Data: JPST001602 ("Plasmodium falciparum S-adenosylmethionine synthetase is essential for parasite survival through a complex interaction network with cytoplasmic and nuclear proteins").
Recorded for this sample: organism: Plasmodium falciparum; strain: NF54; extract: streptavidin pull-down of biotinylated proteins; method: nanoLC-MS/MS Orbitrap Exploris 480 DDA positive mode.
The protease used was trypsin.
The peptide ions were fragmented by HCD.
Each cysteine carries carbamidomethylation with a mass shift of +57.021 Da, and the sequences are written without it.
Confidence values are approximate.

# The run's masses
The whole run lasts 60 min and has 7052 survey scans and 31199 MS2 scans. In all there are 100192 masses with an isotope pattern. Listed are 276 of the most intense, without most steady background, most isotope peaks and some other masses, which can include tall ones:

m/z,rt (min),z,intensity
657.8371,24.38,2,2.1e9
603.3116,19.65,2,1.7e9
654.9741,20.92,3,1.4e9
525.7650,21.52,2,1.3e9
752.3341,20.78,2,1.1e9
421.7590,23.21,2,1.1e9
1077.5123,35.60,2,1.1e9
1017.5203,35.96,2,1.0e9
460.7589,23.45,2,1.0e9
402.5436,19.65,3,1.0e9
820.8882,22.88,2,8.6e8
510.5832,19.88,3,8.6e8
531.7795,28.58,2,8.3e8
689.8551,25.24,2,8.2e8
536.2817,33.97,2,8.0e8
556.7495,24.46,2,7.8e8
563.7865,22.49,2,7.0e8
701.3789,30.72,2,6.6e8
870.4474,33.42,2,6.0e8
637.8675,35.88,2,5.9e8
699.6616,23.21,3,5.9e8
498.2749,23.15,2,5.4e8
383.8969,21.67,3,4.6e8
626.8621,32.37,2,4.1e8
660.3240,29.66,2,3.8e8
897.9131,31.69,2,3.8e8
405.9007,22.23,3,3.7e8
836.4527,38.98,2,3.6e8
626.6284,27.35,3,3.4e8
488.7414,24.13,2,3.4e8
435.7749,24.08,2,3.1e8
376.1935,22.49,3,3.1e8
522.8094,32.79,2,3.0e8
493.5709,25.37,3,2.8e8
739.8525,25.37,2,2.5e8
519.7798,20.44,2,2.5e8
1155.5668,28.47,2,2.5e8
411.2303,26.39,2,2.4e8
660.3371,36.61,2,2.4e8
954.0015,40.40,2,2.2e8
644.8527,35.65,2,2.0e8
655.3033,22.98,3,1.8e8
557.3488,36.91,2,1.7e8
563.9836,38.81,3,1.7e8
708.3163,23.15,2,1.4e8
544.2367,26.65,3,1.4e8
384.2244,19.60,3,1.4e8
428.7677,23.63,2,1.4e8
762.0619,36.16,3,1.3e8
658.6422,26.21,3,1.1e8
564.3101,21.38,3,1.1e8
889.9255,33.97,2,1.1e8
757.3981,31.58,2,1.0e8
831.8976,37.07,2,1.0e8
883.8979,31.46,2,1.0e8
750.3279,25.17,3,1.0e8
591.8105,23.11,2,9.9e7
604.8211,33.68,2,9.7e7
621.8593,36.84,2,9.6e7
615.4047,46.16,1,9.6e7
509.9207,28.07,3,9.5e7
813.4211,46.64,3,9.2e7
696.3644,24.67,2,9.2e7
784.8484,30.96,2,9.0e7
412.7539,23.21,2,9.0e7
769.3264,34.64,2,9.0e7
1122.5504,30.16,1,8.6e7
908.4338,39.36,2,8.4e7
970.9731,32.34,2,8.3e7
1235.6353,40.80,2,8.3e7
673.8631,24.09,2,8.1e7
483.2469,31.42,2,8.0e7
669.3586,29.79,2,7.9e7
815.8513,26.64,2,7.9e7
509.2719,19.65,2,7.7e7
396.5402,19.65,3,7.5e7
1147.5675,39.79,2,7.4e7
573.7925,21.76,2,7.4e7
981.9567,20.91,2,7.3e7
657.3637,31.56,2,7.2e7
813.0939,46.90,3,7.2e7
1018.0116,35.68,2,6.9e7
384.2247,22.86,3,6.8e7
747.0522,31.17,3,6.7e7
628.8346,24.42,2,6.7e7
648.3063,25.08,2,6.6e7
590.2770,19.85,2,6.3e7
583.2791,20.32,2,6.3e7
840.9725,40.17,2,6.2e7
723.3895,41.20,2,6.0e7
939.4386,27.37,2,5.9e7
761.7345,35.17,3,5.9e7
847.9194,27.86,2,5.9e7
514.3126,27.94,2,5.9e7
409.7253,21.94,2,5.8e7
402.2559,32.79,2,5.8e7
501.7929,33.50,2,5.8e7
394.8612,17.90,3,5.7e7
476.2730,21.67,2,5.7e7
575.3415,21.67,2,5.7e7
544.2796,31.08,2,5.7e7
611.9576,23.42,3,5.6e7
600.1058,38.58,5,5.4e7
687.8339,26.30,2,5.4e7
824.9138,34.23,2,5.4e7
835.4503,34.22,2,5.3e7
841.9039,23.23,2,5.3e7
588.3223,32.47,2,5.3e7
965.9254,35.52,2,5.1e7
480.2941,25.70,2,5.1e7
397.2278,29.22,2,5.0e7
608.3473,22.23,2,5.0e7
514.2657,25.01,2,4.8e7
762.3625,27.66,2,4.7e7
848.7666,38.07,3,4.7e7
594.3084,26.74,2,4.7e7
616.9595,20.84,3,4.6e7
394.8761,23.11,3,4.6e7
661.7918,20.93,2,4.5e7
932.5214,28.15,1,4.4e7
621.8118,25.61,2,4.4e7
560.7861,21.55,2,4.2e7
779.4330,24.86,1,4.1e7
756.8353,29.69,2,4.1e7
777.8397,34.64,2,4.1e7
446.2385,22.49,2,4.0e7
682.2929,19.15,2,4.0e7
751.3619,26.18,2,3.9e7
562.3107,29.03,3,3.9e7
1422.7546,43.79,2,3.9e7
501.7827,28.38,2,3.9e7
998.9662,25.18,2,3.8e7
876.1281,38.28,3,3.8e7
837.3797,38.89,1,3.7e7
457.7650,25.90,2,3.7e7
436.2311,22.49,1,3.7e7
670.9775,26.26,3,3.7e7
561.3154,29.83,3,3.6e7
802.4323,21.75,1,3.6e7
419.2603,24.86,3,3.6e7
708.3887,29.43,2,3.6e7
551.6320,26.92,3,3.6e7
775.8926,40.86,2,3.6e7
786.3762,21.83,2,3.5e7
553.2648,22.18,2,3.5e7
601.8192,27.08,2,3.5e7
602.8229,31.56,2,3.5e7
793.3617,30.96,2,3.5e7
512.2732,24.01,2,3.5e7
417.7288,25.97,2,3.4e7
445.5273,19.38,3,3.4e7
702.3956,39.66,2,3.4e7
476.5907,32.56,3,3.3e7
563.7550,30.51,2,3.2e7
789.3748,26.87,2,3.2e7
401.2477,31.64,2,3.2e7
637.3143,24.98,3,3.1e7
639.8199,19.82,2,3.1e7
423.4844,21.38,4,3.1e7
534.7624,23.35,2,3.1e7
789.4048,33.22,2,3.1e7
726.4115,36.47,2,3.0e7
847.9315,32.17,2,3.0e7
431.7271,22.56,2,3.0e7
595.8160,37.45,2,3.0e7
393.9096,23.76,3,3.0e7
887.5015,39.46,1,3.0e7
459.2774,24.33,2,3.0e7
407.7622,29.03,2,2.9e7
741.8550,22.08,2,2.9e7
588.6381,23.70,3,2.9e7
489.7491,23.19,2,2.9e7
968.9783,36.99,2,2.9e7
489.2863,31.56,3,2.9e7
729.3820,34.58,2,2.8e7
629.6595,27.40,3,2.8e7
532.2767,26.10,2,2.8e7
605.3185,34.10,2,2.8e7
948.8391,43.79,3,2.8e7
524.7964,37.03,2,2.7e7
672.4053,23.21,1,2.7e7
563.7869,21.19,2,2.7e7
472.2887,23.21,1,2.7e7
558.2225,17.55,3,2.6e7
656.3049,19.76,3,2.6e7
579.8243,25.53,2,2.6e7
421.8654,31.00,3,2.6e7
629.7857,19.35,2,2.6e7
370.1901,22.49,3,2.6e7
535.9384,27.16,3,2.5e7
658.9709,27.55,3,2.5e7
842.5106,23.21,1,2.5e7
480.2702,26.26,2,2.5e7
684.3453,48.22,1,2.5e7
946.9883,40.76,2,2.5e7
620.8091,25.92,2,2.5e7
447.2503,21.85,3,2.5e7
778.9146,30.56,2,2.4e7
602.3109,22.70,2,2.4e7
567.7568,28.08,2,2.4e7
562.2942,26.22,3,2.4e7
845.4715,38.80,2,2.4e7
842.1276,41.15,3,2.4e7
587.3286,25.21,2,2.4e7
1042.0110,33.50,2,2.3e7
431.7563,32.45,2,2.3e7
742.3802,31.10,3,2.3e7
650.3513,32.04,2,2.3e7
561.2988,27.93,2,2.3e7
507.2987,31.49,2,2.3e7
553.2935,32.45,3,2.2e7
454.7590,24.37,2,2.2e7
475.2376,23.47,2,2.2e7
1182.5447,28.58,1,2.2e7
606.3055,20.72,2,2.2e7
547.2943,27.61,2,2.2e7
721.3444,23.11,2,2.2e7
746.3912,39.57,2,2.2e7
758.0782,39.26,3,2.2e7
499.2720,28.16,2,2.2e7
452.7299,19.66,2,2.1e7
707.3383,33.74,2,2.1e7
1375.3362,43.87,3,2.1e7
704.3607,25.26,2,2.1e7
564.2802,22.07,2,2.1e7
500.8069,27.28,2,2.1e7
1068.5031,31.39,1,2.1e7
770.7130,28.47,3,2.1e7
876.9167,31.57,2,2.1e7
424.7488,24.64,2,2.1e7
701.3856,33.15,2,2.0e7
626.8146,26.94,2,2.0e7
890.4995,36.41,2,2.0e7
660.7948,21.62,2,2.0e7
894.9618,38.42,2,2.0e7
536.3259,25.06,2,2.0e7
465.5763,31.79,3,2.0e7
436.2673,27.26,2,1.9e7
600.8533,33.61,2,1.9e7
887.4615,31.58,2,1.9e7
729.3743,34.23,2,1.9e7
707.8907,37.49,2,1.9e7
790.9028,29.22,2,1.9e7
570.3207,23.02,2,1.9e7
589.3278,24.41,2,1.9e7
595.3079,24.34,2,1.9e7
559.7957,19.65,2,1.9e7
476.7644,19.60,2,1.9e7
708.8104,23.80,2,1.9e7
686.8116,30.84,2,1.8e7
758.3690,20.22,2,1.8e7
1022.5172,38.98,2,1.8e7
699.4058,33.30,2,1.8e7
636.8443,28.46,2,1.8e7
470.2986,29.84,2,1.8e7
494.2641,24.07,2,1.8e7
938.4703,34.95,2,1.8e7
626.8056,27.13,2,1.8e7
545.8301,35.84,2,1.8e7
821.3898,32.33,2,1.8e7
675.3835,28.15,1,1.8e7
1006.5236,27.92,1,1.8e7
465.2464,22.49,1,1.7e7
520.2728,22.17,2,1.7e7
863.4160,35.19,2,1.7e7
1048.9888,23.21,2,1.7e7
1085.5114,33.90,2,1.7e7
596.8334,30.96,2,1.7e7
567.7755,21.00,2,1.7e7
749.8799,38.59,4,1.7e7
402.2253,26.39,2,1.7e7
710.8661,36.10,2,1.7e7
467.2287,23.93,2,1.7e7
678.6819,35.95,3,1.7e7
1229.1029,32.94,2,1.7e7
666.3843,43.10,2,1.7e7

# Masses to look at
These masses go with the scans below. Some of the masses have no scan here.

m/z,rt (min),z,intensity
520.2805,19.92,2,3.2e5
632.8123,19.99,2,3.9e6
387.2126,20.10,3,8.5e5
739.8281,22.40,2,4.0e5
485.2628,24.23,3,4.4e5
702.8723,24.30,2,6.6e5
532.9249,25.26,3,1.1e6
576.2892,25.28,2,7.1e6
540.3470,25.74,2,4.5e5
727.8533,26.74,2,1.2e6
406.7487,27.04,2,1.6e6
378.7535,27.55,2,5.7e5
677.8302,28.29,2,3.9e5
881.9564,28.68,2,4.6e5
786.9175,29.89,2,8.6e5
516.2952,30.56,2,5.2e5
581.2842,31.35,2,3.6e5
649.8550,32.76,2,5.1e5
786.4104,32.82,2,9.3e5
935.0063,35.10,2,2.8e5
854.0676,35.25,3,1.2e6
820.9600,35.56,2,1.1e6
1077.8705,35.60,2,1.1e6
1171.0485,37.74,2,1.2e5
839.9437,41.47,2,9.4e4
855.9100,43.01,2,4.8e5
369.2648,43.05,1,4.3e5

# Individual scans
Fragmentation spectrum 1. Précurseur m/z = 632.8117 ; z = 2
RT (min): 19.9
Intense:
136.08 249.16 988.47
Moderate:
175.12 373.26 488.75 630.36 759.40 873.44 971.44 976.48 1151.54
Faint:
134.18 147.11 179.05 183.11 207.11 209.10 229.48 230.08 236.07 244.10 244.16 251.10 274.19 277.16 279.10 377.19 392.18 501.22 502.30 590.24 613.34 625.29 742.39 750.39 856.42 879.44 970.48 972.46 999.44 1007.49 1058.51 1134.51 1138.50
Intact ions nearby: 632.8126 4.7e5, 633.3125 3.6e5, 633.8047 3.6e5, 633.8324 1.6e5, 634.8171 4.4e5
What each peak is: [(136.08, "immonium Y"), (175.12, "y_1+"), (249.16, "a_2+"), (251.10, "int YD-CO"), (274.19, "y_2+"), (277.16, "b_2+"), (279.10, "int YD"), (373.26, "y_3+"), (392.18, "b_3+"), (502.30, "y_4+"), (613.34, "y_5-NH3+"), (630.36, "y_5+"), (759.40, "y_6+"), (856.42, "y_7-NH3+"), (873.44, "y_7+"), (971.44, "y_8-NH3+"), (988.47, "y_8+"), (1134.51, "y_9-NH3+"), (1151.54, "y_9+")]
Rank 1: LYDNEQEVVR
Probability: 0.99

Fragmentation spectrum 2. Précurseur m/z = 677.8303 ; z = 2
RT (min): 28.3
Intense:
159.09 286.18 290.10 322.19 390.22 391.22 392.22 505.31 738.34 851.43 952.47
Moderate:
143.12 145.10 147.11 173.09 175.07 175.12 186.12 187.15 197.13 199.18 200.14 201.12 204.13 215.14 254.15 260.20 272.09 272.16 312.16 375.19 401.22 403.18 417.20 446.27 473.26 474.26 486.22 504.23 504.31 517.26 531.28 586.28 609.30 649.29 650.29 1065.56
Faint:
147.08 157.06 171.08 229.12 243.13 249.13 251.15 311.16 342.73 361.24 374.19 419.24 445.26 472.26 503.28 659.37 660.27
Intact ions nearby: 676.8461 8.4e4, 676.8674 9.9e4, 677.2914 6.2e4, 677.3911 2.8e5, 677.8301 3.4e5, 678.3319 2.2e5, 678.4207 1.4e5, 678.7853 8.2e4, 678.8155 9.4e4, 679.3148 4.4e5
What each peak is: [(147.08, "a_2+"), (157.06, "b_2-H2O+"), (175.07, "b_2+"), (175.12, "y_1+"), (272.09, "b_3-H2O+"), (290.10, "b_3+"), (322.19, "y_2+"), (403.18, "b_4+"), (417.20, "int SDLT"), (486.22, "b_5-H2O+"), (504.23, "b_5+"), (609.30, "y_5+"), (738.34, "y_6+"), (851.43, "y_7+"), (952.47, "y_8+"), (1065.56, "y_9+")]
Rank 1: SSDLTIETADFR
Probability: 0.99

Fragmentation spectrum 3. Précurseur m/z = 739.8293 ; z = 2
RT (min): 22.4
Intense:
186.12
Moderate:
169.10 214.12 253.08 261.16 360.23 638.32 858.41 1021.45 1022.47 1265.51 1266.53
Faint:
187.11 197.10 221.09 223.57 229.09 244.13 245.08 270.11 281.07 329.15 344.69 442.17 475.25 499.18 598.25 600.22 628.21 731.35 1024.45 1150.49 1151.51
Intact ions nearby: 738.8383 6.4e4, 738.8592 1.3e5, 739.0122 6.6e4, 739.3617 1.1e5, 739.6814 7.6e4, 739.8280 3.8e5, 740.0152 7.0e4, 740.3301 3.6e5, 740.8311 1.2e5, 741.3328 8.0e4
What each peak is: [(186.12, "a_2+"), (197.10, "b_2-NH3+"), (214.12, "b_2+"), (221.09, "int YG"), (244.13, "y_2-NH3+"), (245.08, "int DE"), (261.16, "y_2+"), (329.15, "b_3+"), (360.23, "y_3+"), (475.25, "y_4+"), (499.18, "int GYYD"), (638.32, "y_5+"), (858.41, "y_7+"), (1021.45, "y_8+"), (1150.49, "y_9+"), (1265.51, "y_10+")]
Rank 1: NVDEYGYYDVNK
Probability: 0.99

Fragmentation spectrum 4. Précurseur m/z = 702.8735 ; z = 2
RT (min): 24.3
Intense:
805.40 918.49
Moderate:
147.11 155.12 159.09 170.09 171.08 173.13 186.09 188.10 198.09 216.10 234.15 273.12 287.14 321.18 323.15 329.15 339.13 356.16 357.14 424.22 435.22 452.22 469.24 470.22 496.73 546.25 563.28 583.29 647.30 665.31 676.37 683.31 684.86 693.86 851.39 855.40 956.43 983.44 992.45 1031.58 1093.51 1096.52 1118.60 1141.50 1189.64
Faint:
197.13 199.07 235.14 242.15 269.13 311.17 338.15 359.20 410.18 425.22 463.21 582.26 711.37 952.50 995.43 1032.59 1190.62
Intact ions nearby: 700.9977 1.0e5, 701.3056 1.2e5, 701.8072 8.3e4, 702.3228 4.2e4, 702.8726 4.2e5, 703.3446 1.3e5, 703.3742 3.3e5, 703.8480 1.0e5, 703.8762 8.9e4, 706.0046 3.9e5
What each peak is: [(147.11, "y_1+"), (188.10, "a_2+"), (198.09, "b_2-H2O+"), (199.07, "b_2-NH3+"), (216.10, "b_2+"), (234.15, "y_2+"), (242.15, "int LQ"), (269.13, "b_3-H2O+"), (287.14, "b_3+"), (321.18, "y_3+"), (356.16, "b_4-H2O+"), (357.14, "b_4-NH3+"), (359.20, "int SASI"), (435.22, "y_4+"), (469.24, "b_5-H2O+"), (470.22, "b_5-NH3+"), (546.25, "y_5-NH3+"), (563.28, "y_5+"), (676.37, "y_6+"), (693.86, "precursor-H2O++"), (711.37, "b_7-H2O+"), (805.40, "y_7+"), (918.49, "y_8+"), (952.50, "b_9-H2O+"), (1031.58, "y_9+"), (1118.60, "y_10+"), (1189.64, "y_11+")]
Rank 1: QSASIIELQNSSK
Probability: 0.99

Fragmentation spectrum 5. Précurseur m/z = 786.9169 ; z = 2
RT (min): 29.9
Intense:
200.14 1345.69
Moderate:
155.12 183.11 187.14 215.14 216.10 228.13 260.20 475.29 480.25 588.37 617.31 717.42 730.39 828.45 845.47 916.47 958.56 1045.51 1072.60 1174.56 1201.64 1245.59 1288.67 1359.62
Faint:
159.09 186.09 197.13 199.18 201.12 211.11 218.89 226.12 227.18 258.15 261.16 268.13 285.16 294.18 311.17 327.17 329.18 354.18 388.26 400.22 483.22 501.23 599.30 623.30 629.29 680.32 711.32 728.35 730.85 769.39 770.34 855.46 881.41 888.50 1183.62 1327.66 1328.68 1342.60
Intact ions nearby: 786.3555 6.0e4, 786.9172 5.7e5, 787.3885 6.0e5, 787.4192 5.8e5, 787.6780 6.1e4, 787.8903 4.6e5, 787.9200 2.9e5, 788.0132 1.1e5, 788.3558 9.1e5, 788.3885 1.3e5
What each peak is: [(183.11, "int LS-H2O"), (200.14, "a_2+"), (201.12, "int LS"), (211.11, "b_2-NH3+"), (216.10, "int SQ"), (228.13, "b_2+"), (258.15, "int LGS"), (260.20, "y_2+"), (268.13, "b_3-NH3+"), (285.16, "b_3+"), (354.18, "b_4-H2O+"), (388.26, "y_3+"), (475.29, "y_4+"), (483.22, "b_5-H2O+"), (501.23, "b_5+"), (588.37, "y_5+"), (728.35, "b_7+"), (828.45, "y_7-NH3+"), (845.47, "y_7+"), (958.56, "y_8+"), (1072.60, "y_9+"), (1183.62, "y_10-H2O+"), (1201.64, "y_10+"), (1288.67, "y_11+"), (1328.68, "y_12-NH3+"), (1345.69, "y_12+")]
Rank 1: NLGSENLQELSQIK
Probability: 0.99
Likely co-fragmented peptide: LTNAEEWIHGEFK/2 at m/z 787.39, with b_2+ 215.14, y_2+ 294.18, b_3+ 329.18, b_4+ 400.22, y_4+ 480.25, y_5+ 617.31, y_6+ 730.39, y_7+ 916.47, y_8+ 1045.51, y_9+ 1174.56, y_10+ 1245.59

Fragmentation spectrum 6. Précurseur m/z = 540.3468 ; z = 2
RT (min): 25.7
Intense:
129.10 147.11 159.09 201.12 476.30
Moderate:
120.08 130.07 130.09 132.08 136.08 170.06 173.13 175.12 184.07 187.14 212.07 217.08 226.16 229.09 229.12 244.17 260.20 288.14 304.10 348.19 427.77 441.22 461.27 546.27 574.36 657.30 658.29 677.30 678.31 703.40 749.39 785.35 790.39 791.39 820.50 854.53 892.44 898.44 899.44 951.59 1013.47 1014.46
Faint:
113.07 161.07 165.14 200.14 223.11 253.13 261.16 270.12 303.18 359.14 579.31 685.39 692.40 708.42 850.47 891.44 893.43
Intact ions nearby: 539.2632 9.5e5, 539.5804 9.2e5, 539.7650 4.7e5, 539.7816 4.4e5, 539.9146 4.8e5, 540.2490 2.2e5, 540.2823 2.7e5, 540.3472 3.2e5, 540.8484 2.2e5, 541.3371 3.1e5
What each peak is: [(129.10, "y_1-H2O+"), (130.09, "y_1-NH3+"), (147.11, "y_1+"), (226.16, "b_2+"), (260.20, "y_2+"), (427.77, "y_8++"), (476.30, "y_9++"), (820.50, "b_8+"), (854.53, "y_8+"), (951.59, "y_9+")]
Rank 1: KPPVDGIILK
Probability: 0.90
Likely co-fragmented peptide: VEWGMDLQSEHER/3 at m/z 539.25, with y_1+ 175.12, b_2+ 229.12, y_3+ 441.22, y_5+ 657.30, y_6+ 785.35, y_7+ 898.44, y_8+ 1013.47

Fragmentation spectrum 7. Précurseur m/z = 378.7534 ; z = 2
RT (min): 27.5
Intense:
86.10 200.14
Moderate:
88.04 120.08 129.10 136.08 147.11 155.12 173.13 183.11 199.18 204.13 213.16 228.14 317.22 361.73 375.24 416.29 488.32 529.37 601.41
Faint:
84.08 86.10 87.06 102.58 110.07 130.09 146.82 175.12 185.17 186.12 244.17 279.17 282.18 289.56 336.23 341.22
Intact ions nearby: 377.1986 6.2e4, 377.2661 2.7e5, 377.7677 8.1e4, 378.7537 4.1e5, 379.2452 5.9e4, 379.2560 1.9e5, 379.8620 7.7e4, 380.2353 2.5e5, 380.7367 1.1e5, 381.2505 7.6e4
What each peak is: [(84.08, "immonium K-NH3"), (86.10, "immonium L/I"), (87.06, "a_1+"), (129.10, "y_1-H2O+"), (130.09, "y_1-NH3+"), (147.11, "y_1+"), (185.17, "int IV-CO"), (186.12, "y_2-H2O+"), (200.14, "a_2+"), (204.13, "y_2+"), (213.16, "int IV"), (228.14, "b_2+"), (317.22, "y_3+"), (341.22, "b_3+"), (416.29, "y_4+"), (529.37, "y_5+")]
Rank 1: NLIVLGK
Probability: 0.98

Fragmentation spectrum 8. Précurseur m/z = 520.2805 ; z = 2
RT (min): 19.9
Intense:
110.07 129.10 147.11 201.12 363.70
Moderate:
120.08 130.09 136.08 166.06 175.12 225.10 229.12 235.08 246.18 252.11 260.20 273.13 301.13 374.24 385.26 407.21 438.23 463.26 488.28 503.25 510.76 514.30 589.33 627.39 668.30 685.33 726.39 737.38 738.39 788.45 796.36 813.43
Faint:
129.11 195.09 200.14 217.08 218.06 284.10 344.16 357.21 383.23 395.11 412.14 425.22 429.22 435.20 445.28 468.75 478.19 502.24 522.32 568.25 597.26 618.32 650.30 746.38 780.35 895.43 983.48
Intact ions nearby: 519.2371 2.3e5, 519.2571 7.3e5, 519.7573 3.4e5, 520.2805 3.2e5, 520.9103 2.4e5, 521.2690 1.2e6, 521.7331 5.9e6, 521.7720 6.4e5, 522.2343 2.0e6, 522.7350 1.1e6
What each peak is: [(110.07, "immonium H"), (129.10, "y_1-H2O+"), (130.09, "y_1-NH3+"), (147.11, "y_1+"), (235.08, "b_2-NH3+"), (252.11, "b_2+"), (260.20, "y_2+"), (357.21, "y_3-NH3+"), (374.24, "y_3+"), (463.26, "y_8++"), (788.45, "y_7+")]
Rank 1: NHSDVLNIK
Probability: 0.98

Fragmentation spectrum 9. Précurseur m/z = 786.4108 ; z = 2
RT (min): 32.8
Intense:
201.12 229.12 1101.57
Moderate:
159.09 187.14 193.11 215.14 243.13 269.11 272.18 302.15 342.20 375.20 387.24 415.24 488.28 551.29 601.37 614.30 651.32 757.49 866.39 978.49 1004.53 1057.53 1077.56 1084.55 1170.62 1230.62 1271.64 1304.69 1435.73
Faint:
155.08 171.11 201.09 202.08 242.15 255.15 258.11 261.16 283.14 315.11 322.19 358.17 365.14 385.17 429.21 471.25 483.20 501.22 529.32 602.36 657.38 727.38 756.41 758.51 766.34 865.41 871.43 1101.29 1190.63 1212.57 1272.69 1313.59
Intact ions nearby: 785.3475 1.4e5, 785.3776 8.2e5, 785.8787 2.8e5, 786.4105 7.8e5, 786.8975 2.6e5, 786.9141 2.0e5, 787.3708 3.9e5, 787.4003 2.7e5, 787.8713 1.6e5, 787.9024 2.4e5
What each peak is: [(155.08, "int PG"), (201.12, "a_2+"), (215.14, "int LE-CO"), (229.12, "b_2+"), (243.13, "int LE"), (261.16, "y_2+"), (315.11, "int PGC"), (342.20, "b_3+"), (358.17, "y_3-NH3+"), (375.20, "y_3+"), (471.25, "b_4+"), (488.28, "y_4+"), (501.22, "int PGCSV"), (551.29, "y_10++"), (601.37, "y_5+"), (614.30, "int PGCSVL"), (1004.53, "y_9+"), (1084.55, "b_10+"), (1101.57, "y_10+"), (1230.62, "y_11+")]
Rank 1: DLLEPGCSVLLNNK
Probability: 0.99

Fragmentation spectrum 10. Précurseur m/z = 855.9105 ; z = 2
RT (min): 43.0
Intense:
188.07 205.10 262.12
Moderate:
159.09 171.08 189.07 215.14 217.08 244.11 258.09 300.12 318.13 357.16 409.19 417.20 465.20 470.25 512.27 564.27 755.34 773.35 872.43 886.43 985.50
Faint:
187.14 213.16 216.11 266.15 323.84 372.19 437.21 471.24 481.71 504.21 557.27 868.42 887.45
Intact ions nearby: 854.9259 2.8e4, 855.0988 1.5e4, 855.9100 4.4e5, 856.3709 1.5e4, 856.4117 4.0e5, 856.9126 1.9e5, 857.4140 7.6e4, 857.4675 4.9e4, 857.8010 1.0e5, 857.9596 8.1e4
What each peak is: [(159.09, "immonium W"), (187.14, "a_2+"), (205.10, "y_1+"), (213.16, "int VL"), (215.14, "b_2+"), (217.08, "int TD"), (244.11, "y_2-H2O+"), (258.09, "int PC"), (262.12, "y_2+"), (300.12, "int DSP"), (318.13, "int TSE"), (357.16, "int PCV"), (409.19, "y_3+"), (417.20, "b_4+"), (465.20, "int TSEF"), (470.25, "int PCVL"), (755.34, "b_7-H2O+"), (773.35, "b_7+"), (868.42, "b_8-H2O+"), (886.43, "b_8+"), (985.50, "b_9+")]
Rank 1: ITDSPCVLVTSEFGW
Probability: 0.99

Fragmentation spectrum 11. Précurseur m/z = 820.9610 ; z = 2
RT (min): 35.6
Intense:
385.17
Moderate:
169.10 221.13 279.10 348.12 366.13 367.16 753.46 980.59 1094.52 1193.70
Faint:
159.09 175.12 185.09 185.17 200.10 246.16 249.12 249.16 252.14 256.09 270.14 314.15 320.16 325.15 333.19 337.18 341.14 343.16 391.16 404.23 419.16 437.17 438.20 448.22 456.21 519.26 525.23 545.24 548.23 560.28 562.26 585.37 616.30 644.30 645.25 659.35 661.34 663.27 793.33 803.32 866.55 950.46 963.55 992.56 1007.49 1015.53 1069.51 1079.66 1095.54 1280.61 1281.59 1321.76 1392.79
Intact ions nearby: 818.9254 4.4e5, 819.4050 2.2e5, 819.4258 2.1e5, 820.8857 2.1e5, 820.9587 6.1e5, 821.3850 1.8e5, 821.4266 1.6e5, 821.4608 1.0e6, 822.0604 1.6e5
What each peak is: [(175.12, "y_1+"), (221.13, "a_2+"), (249.12, "b_2+"), (314.15, "int AQN"), (320.16, "b_3+"), (448.22, "b_4+"), (545.24, "b_5-NH3+"), (562.26, "b_5+"), (585.37, "y_5+"), (644.30, "b_6-NH3+"), (661.34, "b_6+"), (753.46, "y_7+"), (866.55, "y_8+"), (980.59, "y_9+"), (1079.66, "y_10+"), (1193.70, "y_11+"), (1321.76, "y_12+"), (1392.79, "y_13+")]
Rank 1: TFAQNVNIPAPLLSR
Probability: 0.99

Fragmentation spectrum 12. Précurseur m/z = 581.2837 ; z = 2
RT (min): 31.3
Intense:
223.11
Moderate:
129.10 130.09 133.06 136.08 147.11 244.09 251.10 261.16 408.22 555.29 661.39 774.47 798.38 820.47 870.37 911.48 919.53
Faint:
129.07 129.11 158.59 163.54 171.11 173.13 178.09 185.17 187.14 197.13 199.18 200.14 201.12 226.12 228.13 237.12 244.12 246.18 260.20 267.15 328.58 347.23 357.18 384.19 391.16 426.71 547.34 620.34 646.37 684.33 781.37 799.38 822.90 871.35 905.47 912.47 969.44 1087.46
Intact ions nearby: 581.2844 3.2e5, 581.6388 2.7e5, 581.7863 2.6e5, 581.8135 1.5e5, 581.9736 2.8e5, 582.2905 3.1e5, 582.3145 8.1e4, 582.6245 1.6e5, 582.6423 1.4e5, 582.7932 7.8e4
What each peak is: [(129.10, "y_1-H2O+"), (130.09, "y_1-NH3+"), (136.08, "immonium Y"), (147.11, "y_1+"), (200.14, "int IN-CO"), (223.11, "a_2+"), (228.13, "int IN"), (244.09, "int NE"), (251.10, "b_2+"), (261.16, "y_2+"), (357.18, "int INE"), (391.16, "int NEF"), (408.22, "y_3+"), (555.29, "y_4+"), (684.33, "y_5+"), (781.37, "y_6-NH3+"), (798.38, "y_6+"), (911.48, "y_7+")]
Rank 1: SYINEFFNK
Probability: 0.99

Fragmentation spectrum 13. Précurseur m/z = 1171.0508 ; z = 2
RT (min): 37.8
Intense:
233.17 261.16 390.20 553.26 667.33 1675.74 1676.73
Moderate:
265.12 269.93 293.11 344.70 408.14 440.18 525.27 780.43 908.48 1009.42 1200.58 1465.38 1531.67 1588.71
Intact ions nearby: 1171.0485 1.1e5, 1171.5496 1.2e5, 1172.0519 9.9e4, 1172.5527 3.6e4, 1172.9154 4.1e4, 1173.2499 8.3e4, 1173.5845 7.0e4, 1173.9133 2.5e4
What each peak is: [(233.17, "a_2+"), (261.16, "b_2+"), (265.12, "int EY-CO"), (293.11, "int EY"), (390.20, "b_3+"), (525.27, "a_4+"), (553.26, "b_4+"), (667.33, "y_5+"), (908.48, "y_7+"), (1200.58, "y_9+"), (1588.71, "y_13+"), (1675.74, "y_14+"), (1676.73, "y_14+ M+1")]
Rank 1: LFEYISGSDEYEQIYEDIK
Probability: 0.99

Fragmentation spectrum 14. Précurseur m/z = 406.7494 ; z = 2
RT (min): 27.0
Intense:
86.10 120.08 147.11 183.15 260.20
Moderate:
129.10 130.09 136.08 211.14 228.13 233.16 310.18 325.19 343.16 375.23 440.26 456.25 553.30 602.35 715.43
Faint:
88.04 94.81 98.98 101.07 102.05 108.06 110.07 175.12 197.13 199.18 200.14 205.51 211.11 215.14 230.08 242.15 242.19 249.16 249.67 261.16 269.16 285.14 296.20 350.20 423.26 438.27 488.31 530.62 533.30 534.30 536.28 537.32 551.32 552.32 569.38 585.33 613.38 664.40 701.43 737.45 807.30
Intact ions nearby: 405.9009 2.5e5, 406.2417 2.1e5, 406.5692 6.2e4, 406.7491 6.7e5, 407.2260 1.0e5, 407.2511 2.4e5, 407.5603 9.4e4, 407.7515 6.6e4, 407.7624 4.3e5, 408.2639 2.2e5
What each peak is: [(86.10, "immonium L/I"), (88.04, "immonium D"), (129.10, "y_1-H2O+"), (130.09, "y_1-NH3+"), (147.11, "y_1+"), (183.15, "a_2+"), (200.14, "int LN-CO"), (211.14, "b_2+"), (228.13, "int LN"), (242.19, "y_2-H2O+"), (260.20, "y_2+"), (325.19, "b_3+"), (343.16, "int NLD"), (375.23, "y_3+"), (438.27, "b_4+"), (456.25, "int LNLD"), (488.31, "y_4+"), (553.30, "b_5+"), (585.33, "y_5-NH3+"), (602.35, "y_5+"), (715.43, "y_6+")]
Rank 1: PLNLDIK
Probability: 0.98

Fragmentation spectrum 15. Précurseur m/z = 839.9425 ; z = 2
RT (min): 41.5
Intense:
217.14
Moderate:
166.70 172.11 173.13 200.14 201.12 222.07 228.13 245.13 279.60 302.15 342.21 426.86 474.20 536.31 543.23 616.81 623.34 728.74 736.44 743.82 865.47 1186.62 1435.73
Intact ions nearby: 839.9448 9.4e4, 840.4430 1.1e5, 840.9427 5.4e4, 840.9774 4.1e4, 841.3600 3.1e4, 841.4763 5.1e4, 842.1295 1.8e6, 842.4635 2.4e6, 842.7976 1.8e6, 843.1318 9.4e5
What each peak is: [(173.13, "int LS-CO"), (200.14, "int IN-CO"), (201.12, "int LS"), (217.14, "a_2+"), (228.13, "int IN"), (245.13, "b_2+"), (474.20, "b_4+"), (536.31, "y_4+"), (623.34, "y_5+"), (736.44, "y_6+"), (865.47, "y_7+")]
Rank 1: MINDINIELSFLEK
Probability: 0.90

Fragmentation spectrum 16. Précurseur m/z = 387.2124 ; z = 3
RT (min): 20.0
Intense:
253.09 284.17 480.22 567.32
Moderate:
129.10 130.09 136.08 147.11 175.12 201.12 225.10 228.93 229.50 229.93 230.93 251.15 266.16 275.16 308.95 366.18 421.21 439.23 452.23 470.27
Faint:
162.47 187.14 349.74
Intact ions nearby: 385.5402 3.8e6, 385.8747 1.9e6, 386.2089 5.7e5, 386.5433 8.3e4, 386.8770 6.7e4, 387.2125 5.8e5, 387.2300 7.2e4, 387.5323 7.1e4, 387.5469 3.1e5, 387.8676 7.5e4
What each peak is: [(129.10, "y_1-H2O+"), (130.09, "y_1-NH3+"), (147.11, "y_1+"), (225.10, "a_2+"), (251.15, "int HI"), (253.09, "b_2+"), (266.16, "y_2-H2O+"), (275.16, "y_5-H2O++"), (284.17, "y_2+"), (366.18, "b_3+"), (452.23, "a_4+"), (470.27, "y_4+"), (480.22, "b_4+"), (567.32, "y_5+")]
Rank 1: DHINIPSVHK
Probability: 0.99

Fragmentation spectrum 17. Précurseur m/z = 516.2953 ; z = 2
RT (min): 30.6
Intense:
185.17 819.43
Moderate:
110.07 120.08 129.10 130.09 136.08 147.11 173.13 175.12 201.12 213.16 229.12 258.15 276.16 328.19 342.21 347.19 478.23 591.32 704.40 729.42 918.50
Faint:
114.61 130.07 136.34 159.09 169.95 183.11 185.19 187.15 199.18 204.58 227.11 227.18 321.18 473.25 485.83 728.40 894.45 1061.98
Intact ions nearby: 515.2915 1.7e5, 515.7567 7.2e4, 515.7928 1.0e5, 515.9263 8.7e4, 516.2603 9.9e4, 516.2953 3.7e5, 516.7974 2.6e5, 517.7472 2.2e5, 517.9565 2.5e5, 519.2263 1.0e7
What each peak is: [(129.10, "y_1-H2O+"), (130.09, "y_1-NH3+"), (147.11, "y_1+"), (185.17, "a_2+"), (199.18, "int LI-CO"), (201.12, "int DL-CO"), (213.16, "b_2+"), (227.18, "int LI"), (229.12, "int DL"), (258.15, "y_2-H2O+"), (276.16, "y_2+"), (328.19, "b_3+"), (342.21, "int DLI"), (347.19, "y_3+"), (478.23, "y_4+"), (591.32, "y_5+"), (704.40, "y_6+"), (819.43, "y_7+"), (918.50, "y_8+")]
Rank 1: IVDLIMAEK
Probability: 0.99

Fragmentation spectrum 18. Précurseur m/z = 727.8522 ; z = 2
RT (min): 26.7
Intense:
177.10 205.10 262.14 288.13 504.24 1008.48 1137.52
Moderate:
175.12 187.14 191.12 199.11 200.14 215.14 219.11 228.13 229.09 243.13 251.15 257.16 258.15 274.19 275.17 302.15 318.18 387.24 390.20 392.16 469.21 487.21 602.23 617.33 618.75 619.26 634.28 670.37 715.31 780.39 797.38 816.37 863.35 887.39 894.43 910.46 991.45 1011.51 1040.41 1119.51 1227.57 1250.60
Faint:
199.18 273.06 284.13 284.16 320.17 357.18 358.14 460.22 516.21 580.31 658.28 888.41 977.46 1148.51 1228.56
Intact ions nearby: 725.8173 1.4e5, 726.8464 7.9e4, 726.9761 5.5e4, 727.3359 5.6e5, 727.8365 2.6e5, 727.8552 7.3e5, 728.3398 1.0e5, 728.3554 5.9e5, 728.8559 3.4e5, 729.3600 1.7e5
What each peak is: [(177.10, "a_2+"), (200.14, "int IN-CO"), (205.10, "b_2+"), (215.14, "int LE-CO"), (228.13, "int IN"), (229.09, "int NN"), (243.13, "int LE"), (257.16, "y_2-H2O+"), (258.15, "y_2-NH3+"), (275.17, "y_2+"), (318.18, "b_3+"), (357.18, "int LEN"), (358.14, "int ENN"), (390.20, "y_3+"), (392.16, "int NNY"), (487.21, "y_4-NH3+"), (504.24, "y_4+"), (617.33, "y_5+"), (658.28, "b_6-NH3+"), (780.39, "y_6+"), (894.43, "y_7+"), (991.45, "y_8-NH3+"), (1008.48, "y_8+"), (1119.51, "y_9-H2O+"), (1137.52, "y_9+"), (1250.60, "y_10+")]
Rank 1: GFLENNYINDQK
Probability: 0.99

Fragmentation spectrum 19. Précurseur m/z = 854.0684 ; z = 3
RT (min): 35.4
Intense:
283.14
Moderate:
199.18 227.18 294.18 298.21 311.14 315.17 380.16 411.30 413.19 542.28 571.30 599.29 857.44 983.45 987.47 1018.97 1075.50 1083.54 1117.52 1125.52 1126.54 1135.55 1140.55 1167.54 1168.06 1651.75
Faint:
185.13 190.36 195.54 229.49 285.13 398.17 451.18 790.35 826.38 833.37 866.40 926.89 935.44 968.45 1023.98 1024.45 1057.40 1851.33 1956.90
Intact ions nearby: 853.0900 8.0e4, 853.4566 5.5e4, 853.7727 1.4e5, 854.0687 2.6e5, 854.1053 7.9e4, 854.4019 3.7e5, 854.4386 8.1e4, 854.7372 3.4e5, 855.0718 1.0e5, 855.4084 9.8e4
What each peak is: [(283.14, "a_2+"), (285.13, "int FH"), (294.18, "y_2+"), (311.14, "b_2+"), (315.17, "int SVQ"), (380.16, "b_3-H2O+"), (398.17, "b_3+"), (413.19, "int QFH"), (451.18, "int DTSF"), (542.28, "y_9++"), (826.38, "y_15++"), (857.44, "y_7+"), (968.45, "y_17++"), (1023.98, "y_18-NH3++"), (1083.54, "y_9+"), (1117.52, "b_9-H2O+"), (1125.52, "y_20++"), (1140.55, "y_10+"), (1651.75, "y_15+")]
Rank 1: FYSVQFHPEGNNGPEDTSFLFK
Probability: 0.90

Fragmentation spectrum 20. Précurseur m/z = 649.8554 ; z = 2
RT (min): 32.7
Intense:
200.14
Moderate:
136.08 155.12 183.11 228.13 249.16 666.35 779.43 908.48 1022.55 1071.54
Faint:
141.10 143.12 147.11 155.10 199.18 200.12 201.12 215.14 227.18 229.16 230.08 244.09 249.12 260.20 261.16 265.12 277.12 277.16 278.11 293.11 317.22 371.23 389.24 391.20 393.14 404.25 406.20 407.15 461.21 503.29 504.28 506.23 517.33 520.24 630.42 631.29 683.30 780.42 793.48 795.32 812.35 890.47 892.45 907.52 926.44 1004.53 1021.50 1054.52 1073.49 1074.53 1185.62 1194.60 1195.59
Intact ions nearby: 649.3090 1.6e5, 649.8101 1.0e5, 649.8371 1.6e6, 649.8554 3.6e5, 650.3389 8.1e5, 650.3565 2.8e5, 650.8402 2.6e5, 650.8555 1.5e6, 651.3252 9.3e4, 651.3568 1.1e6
What each peak is: [(136.08, "immonium Y"), (147.11, "y_1+"), (249.16, "a_2+"), (260.20, "y_2+"), (277.16, "b_2+"), (317.22, "y_3+"), (371.23, "int IISG"), (393.14, "int YDN"), (404.25, "y_4+"), (504.28, "int NYII"), (506.23, "b_4+"), (517.33, "y_5+"), (630.42, "y_6+"), (793.48, "y_7+"), (907.52, "y_8+"), (1021.50, "b_9-H2O+"), (1022.55, "y_9+"), (1185.62, "y_10+")]
Rank 1: LYDNYIISGLK
Probability: 0.99
Likely co-fragmented peptide: NIYEIYNELK/2 at m/z 649.84, with b_2+ 228.13, y_3+ 389.24, b_3+ 391.20, b_4+ 520.24, y_5+ 666.35, y_6+ 779.43, y_7+ 908.48, y_8+ 1071.54

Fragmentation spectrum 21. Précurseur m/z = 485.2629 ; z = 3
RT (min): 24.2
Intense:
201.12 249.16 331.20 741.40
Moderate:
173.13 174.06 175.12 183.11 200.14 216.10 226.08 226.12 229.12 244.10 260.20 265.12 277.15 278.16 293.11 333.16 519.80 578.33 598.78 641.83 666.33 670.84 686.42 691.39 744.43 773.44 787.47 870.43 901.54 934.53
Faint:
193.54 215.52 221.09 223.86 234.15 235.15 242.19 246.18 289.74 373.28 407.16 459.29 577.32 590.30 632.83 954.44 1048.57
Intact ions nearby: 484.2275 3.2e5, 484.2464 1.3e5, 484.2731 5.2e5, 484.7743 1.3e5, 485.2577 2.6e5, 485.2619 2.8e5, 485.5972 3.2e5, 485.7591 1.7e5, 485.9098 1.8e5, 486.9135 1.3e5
What each peak is: [(234.15, "y_2+"), (249.16, "a_2+"), (277.15, "b_2+"), (331.20, "y_3+"), (407.16, "int YEN"), (459.29, "y_4+"), (670.84, "y_11++"), (686.42, "y_6+"), (787.47, "y_7+"), (934.53, "y_8+"), (1048.57, "y_9+")]
Rank 1: IYENFTNLKPSK
Probability: 0.99

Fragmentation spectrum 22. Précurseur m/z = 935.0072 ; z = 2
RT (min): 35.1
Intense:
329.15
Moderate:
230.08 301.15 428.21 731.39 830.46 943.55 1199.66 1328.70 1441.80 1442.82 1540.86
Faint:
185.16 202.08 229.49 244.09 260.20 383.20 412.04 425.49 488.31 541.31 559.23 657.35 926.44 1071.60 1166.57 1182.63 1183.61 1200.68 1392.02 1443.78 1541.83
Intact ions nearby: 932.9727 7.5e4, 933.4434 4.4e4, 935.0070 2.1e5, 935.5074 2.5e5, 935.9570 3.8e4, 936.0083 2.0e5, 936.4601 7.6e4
What each peak is: [(202.08, "a_2+"), (230.08, "b_2+"), (244.09, "int NE"), (260.20, "y_2+"), (301.15, "a_3+"), (329.15, "b_3+"), (428.21, "b_4+"), (488.31, "y_4+"), (731.39, "y_6+"), (830.46, "y_7+"), (943.55, "y_8+"), (1071.60, "y_9+"), (1182.63, "y_10-NH3+"), (1199.66, "y_10+"), (1328.70, "y_11+"), (1441.80, "y_12+"), (1540.86, "y_13+")]
Rank 1: NDVVIEQQLVNEDILK
Probability: 0.99

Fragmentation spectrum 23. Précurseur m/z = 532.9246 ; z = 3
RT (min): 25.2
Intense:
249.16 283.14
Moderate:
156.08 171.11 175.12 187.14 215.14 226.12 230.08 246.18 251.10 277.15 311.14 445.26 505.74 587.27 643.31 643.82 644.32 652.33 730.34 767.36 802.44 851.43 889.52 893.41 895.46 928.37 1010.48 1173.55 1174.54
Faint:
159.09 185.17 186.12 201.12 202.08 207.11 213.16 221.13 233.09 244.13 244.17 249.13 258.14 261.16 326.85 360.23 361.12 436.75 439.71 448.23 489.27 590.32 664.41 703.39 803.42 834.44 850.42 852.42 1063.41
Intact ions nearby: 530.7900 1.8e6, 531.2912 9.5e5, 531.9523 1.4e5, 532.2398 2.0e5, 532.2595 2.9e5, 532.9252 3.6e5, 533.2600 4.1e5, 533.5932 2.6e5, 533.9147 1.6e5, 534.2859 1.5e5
What each peak is: [(246.18, "y_2+"), (283.14, "a_2+"), (311.14, "b_2+"), (360.23, "y_3+"), (439.71, "y_7-NH3++"), (448.23, "y_7++"), (489.27, "y_4+"), (505.74, "y_8++"), (587.27, "y_9++"), (643.82, "y_10++"), (644.32, "y_10++ M+1"), (652.33, "y_5+"), (767.36, "y_6+"), (895.46, "y_7+"), (1010.48, "y_8+"), (1173.55, "y_9+")]
Rank 1: FYIYDKDYENVK
Probability: 0.99

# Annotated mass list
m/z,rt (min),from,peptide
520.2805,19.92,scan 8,NHSDVLNIK
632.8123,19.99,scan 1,LYDNEQEVVR
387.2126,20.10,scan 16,DHINIPSVHK
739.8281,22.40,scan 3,NVDEYGYYDVNK
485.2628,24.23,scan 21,IYENFTNLKPSK
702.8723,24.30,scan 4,QSASIIELQNSSK
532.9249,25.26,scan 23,FYIYDKDYENVK
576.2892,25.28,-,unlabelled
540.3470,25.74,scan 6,KPPVDGIILK
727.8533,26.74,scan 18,GFLENNYINDQK
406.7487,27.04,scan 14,PLNLDIK
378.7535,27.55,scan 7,NLIVLGK
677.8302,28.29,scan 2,SSDLTIETADFR
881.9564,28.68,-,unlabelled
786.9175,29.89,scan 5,NLGSENLQELSQIK
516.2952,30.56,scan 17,IVDLIMAEK
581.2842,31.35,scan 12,SYINEFFNK
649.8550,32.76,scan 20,LYDNYIISGLK
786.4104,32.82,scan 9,DLLEPGCSVLLNNK
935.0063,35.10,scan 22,NDVVIEQQLVNEDILK
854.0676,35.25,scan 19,FYSVQFHPEGNNGPEDTSFLFK
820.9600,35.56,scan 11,TFAQNVNIPAPLLSR
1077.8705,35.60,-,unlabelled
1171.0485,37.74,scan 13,LFEYISGSDEYEQIYEDIK
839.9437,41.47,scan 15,MINDINIELSFLEK
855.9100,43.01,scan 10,ITDSPCVLVTSEFGW
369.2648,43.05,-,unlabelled